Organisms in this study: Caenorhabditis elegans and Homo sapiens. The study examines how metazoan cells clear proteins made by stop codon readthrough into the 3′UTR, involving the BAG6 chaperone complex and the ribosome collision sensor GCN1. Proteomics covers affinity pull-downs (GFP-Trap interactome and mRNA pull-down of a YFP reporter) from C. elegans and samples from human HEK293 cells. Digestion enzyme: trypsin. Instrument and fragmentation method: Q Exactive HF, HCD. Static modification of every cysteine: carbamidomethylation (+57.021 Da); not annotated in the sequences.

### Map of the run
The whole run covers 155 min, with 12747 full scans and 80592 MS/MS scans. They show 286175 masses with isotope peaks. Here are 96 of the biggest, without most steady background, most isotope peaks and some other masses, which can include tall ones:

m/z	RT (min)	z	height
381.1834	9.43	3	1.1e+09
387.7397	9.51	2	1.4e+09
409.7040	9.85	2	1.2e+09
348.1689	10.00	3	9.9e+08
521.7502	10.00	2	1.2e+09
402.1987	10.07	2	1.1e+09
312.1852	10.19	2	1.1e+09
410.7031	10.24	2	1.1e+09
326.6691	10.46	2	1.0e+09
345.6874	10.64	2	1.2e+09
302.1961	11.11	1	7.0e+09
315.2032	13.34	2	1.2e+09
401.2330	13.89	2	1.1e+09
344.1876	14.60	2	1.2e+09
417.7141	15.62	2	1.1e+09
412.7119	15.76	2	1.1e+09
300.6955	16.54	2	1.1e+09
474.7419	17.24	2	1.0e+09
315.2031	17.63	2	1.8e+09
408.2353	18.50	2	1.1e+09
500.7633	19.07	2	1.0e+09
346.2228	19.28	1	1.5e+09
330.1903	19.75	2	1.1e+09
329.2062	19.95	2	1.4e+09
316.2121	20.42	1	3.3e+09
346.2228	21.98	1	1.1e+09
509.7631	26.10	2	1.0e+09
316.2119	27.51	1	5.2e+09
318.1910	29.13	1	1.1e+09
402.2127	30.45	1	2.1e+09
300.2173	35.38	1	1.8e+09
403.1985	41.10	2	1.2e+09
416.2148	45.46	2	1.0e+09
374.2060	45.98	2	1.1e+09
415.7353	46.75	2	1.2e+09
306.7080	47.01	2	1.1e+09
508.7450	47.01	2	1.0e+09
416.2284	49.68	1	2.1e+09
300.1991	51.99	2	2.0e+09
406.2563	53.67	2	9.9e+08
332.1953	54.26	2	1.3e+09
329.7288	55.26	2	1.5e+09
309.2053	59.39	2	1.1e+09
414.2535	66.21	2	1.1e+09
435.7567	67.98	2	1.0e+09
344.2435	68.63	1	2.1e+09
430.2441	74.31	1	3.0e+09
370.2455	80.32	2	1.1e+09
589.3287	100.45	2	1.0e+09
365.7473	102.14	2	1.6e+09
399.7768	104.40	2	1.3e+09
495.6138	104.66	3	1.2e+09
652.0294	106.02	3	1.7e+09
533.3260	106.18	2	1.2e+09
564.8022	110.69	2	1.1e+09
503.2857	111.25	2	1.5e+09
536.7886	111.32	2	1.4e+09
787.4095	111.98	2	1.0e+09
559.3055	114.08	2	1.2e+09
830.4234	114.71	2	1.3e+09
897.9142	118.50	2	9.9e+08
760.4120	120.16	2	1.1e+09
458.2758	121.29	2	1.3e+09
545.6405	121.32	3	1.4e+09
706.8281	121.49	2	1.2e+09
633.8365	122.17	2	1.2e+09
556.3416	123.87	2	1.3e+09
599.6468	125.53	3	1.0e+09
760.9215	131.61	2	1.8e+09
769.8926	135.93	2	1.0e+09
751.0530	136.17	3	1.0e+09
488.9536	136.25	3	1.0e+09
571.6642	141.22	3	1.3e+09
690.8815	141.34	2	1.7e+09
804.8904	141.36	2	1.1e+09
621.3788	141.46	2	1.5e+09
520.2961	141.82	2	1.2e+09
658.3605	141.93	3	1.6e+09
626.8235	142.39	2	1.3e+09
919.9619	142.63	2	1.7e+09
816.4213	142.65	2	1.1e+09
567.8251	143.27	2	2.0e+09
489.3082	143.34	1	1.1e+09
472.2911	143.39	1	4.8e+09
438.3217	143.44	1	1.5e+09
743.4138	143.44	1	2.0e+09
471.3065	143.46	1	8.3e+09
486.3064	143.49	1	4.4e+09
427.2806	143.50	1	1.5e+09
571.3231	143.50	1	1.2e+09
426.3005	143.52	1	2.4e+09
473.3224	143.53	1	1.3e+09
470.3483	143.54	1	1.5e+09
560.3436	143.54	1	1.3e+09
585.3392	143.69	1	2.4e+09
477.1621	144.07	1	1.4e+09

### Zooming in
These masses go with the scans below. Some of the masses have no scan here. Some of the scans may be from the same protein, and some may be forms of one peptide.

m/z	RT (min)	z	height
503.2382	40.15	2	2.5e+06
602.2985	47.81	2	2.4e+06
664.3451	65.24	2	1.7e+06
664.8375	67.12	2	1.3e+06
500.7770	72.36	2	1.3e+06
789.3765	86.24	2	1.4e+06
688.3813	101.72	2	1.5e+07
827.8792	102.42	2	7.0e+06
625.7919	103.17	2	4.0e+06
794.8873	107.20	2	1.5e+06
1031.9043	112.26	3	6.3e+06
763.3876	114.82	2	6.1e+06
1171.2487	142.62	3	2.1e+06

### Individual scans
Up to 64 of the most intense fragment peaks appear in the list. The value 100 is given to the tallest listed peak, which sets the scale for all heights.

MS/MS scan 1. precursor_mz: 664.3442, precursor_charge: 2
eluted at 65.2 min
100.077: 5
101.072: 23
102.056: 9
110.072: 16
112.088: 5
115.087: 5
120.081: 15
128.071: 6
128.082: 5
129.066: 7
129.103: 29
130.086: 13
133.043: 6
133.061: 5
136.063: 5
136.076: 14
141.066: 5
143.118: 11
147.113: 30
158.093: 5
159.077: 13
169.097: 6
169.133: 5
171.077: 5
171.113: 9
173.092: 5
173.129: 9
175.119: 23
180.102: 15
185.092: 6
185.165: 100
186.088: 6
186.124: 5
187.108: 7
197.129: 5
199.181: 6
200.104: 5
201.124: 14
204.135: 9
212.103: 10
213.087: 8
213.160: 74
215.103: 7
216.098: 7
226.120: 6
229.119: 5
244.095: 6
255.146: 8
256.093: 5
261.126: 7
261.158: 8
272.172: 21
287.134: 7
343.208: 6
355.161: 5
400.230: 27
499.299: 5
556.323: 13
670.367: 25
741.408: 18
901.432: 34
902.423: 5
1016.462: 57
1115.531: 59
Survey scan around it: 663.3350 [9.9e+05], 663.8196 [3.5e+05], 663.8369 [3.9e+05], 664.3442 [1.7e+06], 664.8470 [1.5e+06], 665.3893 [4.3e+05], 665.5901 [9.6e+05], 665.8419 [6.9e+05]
Proposed peptides:
- VIVDCANGVGAPR - 0.99
Peak labels:
* 175.12 = y1
* 272.17 = y2
* 343.21 = y3
* 400.23 = y4
* 499.30 = y5
* 556.32 = y6
* 670.37 = y7
* 741.41 = y8
* 901.43 = y9
* 1016.46 = y10
* 1115.53 = y11
* 213.16 = b2
* 158.09 = y1-NH3
* 255.15 = y2-NH3
* 185.17 = a2
* 101.07 = int(GA-CO)
* 129.07 = int(GA)
* 169.10 = int(AP)
* 186.09 = int(AN)
* 187.11 = int(VD-CO)
* 215.10 = int(VD)
* 226.12 = int(GAP)
* 112.09 = immonium R-NH3
* 133.04 = immonium C(cam)

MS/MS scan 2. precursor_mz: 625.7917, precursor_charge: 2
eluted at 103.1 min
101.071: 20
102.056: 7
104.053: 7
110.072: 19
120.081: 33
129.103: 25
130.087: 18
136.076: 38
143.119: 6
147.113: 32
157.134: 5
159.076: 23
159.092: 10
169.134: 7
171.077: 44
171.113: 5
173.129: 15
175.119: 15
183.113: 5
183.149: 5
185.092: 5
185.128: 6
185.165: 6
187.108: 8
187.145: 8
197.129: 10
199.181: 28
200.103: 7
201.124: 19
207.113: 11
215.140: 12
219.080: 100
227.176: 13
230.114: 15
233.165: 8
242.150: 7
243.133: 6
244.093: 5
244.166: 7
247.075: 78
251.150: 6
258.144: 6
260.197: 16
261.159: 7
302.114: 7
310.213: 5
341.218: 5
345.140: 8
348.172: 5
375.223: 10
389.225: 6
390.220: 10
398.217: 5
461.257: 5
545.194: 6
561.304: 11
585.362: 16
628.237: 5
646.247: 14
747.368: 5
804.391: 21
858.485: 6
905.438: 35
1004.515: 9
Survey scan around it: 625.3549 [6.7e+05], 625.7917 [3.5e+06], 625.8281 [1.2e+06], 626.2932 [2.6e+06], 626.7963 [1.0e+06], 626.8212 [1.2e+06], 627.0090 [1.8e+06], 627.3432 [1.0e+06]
Proposed peptides:
- DMVTGGEWDIK - 0.99
Peak labels:
* 147.11 = y1
* 260.20 = y2
* 375.22 = y3
* 561.30 = y4
* 747.37 = y6
* 804.39 = y7
* 905.44 = y8
* 1004.52 = y9
* 247.08 = b2
* 129.10 = y1-H2O
* 130.09 = y1-NH3
* 219.08 = a2
* 244.09 = int(GGE)
* 258.14 = int(VTG)
* 345.14 = int(TGGE)
* 102.06 = immonium E
* 104.05 = immonium M
* 159.09 = immonium W

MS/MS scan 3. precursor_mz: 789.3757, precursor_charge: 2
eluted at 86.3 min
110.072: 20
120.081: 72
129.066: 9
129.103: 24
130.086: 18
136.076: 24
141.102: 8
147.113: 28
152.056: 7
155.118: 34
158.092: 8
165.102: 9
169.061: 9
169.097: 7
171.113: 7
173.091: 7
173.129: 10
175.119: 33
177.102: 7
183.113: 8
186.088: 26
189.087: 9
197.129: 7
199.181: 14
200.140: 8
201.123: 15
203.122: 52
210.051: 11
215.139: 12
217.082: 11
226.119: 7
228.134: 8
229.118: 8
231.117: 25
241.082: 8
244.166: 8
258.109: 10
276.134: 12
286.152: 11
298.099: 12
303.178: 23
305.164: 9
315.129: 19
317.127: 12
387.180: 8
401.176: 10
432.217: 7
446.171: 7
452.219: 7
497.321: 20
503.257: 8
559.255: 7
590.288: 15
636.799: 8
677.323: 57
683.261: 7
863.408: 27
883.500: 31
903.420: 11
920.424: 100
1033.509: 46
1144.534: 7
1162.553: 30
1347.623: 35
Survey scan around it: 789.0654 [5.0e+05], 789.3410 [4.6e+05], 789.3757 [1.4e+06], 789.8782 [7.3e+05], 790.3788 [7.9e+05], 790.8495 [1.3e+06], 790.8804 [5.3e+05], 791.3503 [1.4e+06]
Proposed peptides:
- VMGQELGWSSAEQR - 0.99
Peak labels:
* 175.12 = y1
* 303.18 = y2
* 432.22 = y3
* 503.26 = y4
* 590.29 = y5
* 677.32 = y6
* 863.41 = y7
* 920.42 = y8
* 1033.51 = y9
* 1162.55 = y10
* 1347.62 = y12
* 231.12 = b2
* 158.09 = y1-NH3
* 286.15 = y2-NH3
* 1144.53 = y10-H2O
* 636.80 = y11-H2O++
* 203.12 = a2
* 171.11 = int(LG)
* 186.09 = int(GQ)
* 258.11 = int(QE)
* 315.13 = int(GQE)
* 317.13 = int(MGQ)
* 446.17 = int(MGQE)

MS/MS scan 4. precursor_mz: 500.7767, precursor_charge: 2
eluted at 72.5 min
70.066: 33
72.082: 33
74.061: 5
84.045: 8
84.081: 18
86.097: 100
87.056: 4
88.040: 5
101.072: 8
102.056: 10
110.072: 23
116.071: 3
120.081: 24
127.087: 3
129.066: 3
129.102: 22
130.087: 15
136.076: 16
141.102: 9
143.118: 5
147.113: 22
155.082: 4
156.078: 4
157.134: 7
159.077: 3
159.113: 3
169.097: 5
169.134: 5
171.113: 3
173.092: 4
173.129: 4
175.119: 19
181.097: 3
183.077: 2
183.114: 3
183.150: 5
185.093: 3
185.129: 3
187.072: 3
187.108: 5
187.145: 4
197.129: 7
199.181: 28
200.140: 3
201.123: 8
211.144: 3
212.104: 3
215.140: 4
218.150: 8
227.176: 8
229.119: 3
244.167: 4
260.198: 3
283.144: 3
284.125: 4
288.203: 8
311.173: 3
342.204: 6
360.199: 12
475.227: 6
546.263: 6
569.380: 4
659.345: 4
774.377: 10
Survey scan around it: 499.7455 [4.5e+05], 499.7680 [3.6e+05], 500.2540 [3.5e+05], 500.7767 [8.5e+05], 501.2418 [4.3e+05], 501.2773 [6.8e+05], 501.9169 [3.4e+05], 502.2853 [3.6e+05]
Proposed peptides:
- LLDLAN(deam)GQR - 0.85
- another sequence or form - 0.15
Peak labels:
* 175.12 = y1
* 360.20 = y3
* 475.23 = y4
* 546.26 = y5
* 659.35 = y6
* 774.38 = y7
* 227.18 = b2
* 342.20 = b3
* 199.18 = a2
* 84.05 = immonium Q-NH3
* 86.10 = immonium L/I
* 88.04 = immonium D
* 101.07 = immonium Q

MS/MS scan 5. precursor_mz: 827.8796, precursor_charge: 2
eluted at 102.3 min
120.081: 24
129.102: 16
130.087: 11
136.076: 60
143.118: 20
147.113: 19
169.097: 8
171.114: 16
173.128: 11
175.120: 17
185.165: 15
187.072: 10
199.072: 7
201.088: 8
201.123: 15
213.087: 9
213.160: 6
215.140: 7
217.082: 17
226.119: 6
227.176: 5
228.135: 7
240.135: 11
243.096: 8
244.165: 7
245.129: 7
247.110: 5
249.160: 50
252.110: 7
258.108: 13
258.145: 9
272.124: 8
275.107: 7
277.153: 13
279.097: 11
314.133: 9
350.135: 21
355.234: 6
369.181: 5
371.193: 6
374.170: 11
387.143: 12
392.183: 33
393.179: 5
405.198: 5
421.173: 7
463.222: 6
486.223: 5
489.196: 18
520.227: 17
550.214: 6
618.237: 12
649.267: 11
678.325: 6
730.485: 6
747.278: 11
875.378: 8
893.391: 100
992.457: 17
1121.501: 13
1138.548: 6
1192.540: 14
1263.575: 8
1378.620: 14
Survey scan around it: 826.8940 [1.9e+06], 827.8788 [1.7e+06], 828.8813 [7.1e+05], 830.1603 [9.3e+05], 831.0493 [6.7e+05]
Proposed peptides:
- IYDAAEVPFEDEEK - 0.99
Peak labels:
* 147.11 = y1
* 405.20 = y3
* 520.23 = y4
* 649.27 = y5
* 893.39 = y7
* 992.46 = y8
* 1121.50 = y9
* 1192.54 = y10
* 1263.58 = y11
* 1378.62 = y12
* 277.15 = b2
* 392.18 = b3
* 463.22 = b4
* 129.10 = y1-H2O
* 130.09 = y1-NH3
* 258.15 = y2-H2O
* 875.38 = y7-H2O
* 374.17 = b3-H2O
* 249.16 = a2
* 187.07 = int(DA)
* 201.09 = int(AE)
* 245.13 = int(PF)
* 258.11 = int(DAA)
* 272.12 = int(AAE)
* 279.10 = int(YD)
* 350.14 = int(YDA)
* 371.19 = int(AAEV)
* 421.17 = int(YDAA)
* 489.20 = int(PFED)
* 618.24 = int(PFEDE)
* 120.08 = immonium F
* 136.08 = immonium Y

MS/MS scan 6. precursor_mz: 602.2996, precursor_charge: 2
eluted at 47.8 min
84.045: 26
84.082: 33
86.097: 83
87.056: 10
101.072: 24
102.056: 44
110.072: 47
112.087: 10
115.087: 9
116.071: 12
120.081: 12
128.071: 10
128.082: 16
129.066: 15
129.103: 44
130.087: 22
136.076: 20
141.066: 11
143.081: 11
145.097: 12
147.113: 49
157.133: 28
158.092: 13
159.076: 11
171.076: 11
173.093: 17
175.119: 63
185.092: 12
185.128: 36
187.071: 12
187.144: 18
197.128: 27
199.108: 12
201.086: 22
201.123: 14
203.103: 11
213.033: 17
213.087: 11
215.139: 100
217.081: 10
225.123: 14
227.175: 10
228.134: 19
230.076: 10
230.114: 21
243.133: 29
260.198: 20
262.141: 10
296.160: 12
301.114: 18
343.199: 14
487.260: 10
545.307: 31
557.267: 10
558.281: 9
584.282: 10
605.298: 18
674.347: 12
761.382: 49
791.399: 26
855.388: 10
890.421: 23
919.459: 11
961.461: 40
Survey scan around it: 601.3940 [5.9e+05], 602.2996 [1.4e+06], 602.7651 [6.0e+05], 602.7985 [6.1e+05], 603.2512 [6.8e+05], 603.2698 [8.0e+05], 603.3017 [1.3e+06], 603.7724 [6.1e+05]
Proposed peptides: unidentified

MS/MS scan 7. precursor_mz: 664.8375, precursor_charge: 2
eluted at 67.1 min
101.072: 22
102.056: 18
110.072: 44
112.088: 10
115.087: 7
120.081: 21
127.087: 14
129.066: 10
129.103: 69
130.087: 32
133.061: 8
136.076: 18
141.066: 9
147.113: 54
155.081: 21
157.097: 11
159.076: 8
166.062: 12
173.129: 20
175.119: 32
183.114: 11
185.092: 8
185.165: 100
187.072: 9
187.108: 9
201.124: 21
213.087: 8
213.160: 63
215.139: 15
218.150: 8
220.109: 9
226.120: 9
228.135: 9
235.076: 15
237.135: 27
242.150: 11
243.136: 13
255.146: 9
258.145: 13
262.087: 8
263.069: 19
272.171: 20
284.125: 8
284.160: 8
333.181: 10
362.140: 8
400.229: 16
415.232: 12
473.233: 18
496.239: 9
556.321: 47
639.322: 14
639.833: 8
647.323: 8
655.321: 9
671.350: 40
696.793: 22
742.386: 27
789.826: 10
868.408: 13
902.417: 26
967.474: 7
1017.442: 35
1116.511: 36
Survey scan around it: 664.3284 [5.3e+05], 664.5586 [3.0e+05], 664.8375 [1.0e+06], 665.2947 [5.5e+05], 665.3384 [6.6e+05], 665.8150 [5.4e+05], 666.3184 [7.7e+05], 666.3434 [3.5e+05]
Relative to scan 1, this peptide measures about 0.99 Da heavier. The peaks in common include scan 1's b2, y1, y2, y4 and y6. Shifted by that mass: that scan's y7 to 671.35, y8 to 742.39, y9 to 902.42, y10 to 1017.44, y11 to 1116.51.
Proposed peptides:
- VIVDCAN(deam)GVGAPR - 0.99
Peak labels:
* 175.12 = y1
* 272.17 = y2
* 400.23 = y4
* 556.32 = y6
* 671.35 = y7
* 742.39 = y8
* 902.42 = y9
* 1017.44 = y10
* 1116.51 = y11
* 213.16 = b2
* 255.15 = y2-NH3
* 185.17 = a2
* 226.12 = int(GAP)
* 228.14 = int(VGA)
* 112.09 = immonium R-NH3

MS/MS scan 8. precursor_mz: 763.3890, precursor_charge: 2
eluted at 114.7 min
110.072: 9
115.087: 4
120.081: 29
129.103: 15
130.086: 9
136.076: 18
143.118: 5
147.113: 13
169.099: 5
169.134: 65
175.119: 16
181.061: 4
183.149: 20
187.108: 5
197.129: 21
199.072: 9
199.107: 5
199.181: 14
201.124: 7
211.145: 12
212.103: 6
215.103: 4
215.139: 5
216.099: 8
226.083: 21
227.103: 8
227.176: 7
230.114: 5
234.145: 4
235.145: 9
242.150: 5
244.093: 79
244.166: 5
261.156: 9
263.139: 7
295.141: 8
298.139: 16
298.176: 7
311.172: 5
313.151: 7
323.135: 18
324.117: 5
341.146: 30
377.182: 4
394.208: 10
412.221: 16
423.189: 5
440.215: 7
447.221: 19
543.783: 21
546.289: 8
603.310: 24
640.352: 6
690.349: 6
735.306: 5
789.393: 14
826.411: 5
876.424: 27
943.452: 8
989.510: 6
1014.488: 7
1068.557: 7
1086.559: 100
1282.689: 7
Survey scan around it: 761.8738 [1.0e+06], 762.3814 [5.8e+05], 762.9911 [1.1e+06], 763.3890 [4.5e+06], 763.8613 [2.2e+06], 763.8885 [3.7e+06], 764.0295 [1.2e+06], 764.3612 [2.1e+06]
Proposed peptides:
- ENPVPLSWGVGEGGK - 0.99
Peak labels:
* 147.11 = y1
* 261.16 = y3
* 447.22 = y5
* 546.29 = y6
* 603.31 = y7
* 789.39 = y8
* 876.42 = y9
* 989.51 = y10
* 1086.56 = y11
* 543.78 = y11++
* 1282.69 = y13
* 244.09 = b2
* 341.15 = b3
* 440.22 = b4
* 129.10 = y1-H2O
* 130.09 = y1-NH3
* 187.11 = y2-NH3
* 1068.56 = y11-H2O
* 690.35 = y14-NH3++
* 226.08 = b2-H2O
* 323.14 = b3-H2O
* 324.12 = b3-NH3
* 423.19 = b4-NH3
* 216.10 = a2
* 313.15 = a3
* 412.22 = a4
* 169.13 = int(PV-CO)
* 183.15 = int(PL-CO)
* 197.13 = int(PV)
* 201.12 = int(LS)
* 211.15 = int(PL)
* 212.10 = int(NP)
* 298.18 = int(PLS)
* 311.17 = int(NPV)

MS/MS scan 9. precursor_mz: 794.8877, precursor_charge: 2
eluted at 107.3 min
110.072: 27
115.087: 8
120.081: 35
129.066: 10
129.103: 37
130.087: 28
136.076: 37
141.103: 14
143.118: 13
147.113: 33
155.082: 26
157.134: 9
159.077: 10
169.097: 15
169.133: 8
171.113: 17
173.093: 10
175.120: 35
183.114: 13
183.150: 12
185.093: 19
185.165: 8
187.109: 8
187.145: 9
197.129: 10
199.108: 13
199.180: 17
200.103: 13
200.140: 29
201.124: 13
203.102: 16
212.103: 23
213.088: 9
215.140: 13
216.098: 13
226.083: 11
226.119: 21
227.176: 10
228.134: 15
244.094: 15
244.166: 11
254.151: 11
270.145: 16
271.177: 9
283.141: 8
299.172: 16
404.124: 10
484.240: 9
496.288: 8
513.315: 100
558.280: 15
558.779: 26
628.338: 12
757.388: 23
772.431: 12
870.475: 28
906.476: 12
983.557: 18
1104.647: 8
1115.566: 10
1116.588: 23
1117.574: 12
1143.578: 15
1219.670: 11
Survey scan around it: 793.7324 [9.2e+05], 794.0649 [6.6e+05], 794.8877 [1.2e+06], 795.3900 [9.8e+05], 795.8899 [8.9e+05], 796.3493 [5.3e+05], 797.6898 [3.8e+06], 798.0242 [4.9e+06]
Proposed peptides:
- TTNECLLEDPLQR - 0.99
Peak labels:
* 175.12 = y1
* 513.32 = y4
* 628.34 = y5
* 757.39 = y6
* 870.48 = y7
* 983.56 = y8
* 1143.58 = y9
* 203.10 = b2
* 496.29 = y4-NH3
* 185.09 = b2-H2O
* 404.12 = int(NEC)

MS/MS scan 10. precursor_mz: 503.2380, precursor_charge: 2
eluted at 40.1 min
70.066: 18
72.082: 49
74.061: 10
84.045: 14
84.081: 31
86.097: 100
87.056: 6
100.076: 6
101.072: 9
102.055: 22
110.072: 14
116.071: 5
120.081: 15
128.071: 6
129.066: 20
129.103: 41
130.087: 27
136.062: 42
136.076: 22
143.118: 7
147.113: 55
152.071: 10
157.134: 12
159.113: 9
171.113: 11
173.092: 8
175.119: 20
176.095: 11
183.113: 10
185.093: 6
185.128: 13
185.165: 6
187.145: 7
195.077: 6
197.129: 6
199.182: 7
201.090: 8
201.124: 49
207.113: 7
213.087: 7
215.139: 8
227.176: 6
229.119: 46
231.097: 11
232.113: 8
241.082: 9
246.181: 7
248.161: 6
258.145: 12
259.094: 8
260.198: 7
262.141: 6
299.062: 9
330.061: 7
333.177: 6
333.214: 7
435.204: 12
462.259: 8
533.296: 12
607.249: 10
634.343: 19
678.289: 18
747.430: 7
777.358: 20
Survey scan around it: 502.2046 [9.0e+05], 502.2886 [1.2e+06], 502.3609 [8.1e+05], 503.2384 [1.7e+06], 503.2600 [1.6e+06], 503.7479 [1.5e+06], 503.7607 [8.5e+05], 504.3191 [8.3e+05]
Proposed peptides:
- VEVAGDMER - 0.98
Peak labels:
* 175.12 = y1
* 435.20 = y3
* 607.25 = y5
* 678.29 = y6
* 777.36 = y7
* 229.12 = b2
* 201.12 = a2
* 72.08 = immonium V
* 84.05 = immonium E-H2O
* 102.06 = immonium E

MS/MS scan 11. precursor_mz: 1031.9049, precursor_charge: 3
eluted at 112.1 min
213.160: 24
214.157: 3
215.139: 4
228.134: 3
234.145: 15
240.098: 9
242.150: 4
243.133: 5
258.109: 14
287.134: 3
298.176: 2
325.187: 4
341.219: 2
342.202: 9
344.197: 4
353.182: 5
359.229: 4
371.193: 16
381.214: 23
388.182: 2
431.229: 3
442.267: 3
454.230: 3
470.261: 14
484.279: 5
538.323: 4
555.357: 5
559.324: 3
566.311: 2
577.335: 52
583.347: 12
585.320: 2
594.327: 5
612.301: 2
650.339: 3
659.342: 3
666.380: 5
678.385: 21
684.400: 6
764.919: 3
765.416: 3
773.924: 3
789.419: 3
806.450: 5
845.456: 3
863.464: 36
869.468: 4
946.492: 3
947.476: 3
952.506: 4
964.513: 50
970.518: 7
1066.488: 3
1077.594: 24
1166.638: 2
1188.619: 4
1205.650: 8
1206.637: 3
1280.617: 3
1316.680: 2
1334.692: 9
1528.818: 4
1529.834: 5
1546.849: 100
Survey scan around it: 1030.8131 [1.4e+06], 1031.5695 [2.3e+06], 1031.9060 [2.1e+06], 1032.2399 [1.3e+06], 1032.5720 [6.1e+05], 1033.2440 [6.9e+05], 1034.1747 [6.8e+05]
Proposed peptides: not identified

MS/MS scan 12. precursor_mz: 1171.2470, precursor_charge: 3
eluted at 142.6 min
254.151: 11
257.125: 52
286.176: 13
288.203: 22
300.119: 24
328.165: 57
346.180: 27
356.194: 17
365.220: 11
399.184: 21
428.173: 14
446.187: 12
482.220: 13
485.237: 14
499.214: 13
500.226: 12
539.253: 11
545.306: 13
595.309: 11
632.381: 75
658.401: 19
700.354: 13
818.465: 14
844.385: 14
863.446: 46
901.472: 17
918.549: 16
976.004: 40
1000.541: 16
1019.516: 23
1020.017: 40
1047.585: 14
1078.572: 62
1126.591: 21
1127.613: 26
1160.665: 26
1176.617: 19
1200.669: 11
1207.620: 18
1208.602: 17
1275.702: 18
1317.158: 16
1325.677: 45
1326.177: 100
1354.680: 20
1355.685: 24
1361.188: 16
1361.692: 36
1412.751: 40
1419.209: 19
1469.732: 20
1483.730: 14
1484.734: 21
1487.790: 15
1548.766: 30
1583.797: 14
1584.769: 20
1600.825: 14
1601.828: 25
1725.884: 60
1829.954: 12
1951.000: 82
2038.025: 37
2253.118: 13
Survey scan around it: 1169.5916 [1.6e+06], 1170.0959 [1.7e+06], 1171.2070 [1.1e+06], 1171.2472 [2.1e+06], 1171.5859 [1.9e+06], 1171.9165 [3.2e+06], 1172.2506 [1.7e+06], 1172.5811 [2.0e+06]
Proposed peptides:
- MTIAGTTDAPSDVTLSPQPTDHDIEFILQEIR - 0.90
Peak labels:
* 288.20 = y2
* 545.31 = y4
* 918.55 = y7
* 1047.59 = y8
* 1160.67 = y9
* 1275.70 = y10
* 1412.75 = y11
* 1725.88 = y14
* 863.45 = y14++
* 1951.00 = y16
* 976.00 = y16++
* 2038.03 = y17
* 1019.52 = y17++
* 1126.59 = y19++
* 1325.68 = y23++
* 1361.19 = y24++
* 1583.80 = y29++
* 346.18 = b3
* 1317.16 = y23-NH3++
* 328.17 = b3-H2O
* 844.39 = b9-H2O
* 286.18 = int(TIA)
* 300.12 = int(PSD)
* 1020.02 = y17++ isotope
* 1326.18 = y23++ isotope
* 1361.69 = y24++ isotope

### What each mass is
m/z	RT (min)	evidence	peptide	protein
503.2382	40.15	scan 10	VEVAGDMER	Malate dehydrogenase (G5EDW8)
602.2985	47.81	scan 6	unlabelled	-
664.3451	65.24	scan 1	VIVDCANGVGAPR	pgm-3
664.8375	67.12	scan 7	VIVDCAN(deam)GVGAPR	pgm-3
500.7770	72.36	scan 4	LLDLAN(deam)GQR	acl-14
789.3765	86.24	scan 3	VMGQELGWSSAEQR	gpdh-3
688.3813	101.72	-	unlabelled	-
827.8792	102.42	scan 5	IYDAAEVPFEDEEK	acl-14
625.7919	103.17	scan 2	DMVTGGEWDIK	gpdh-3
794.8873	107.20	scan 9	TTNECLLEDPLQR	txdc-15
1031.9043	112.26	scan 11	unlabelled	-
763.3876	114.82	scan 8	ENPVPLSWGVGEGGK	Malate dehydrogenase (G5EDW8)
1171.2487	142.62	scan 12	MTIAGTTDAPSDVTLSPQPTDHDIEFILQEIR	gpdh-3

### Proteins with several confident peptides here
- Scans 2, 3 and 12: 3 peptides of Probable glycerol-3-phosphate dehydrogenase, mitochondrial (gpdh-3, P90795). These scans cover residues 272-282, 350-381 and 578-591 of its 722 residues.
- Scans 4 and 5: 2 peptides of Phospholipid/glycerol acyltransferase domain-containing protein (acl-14, A0A486WXW2). These scans cover residues 9-17 and 328-341 of its 417 residues.
- Scans 8 and 10: 2 peptides of Malate dehydrogenase (CELE_VF13D12L.3, G5EDW8). These scans cover residues 238-252 and 354-362 of its 400 residues.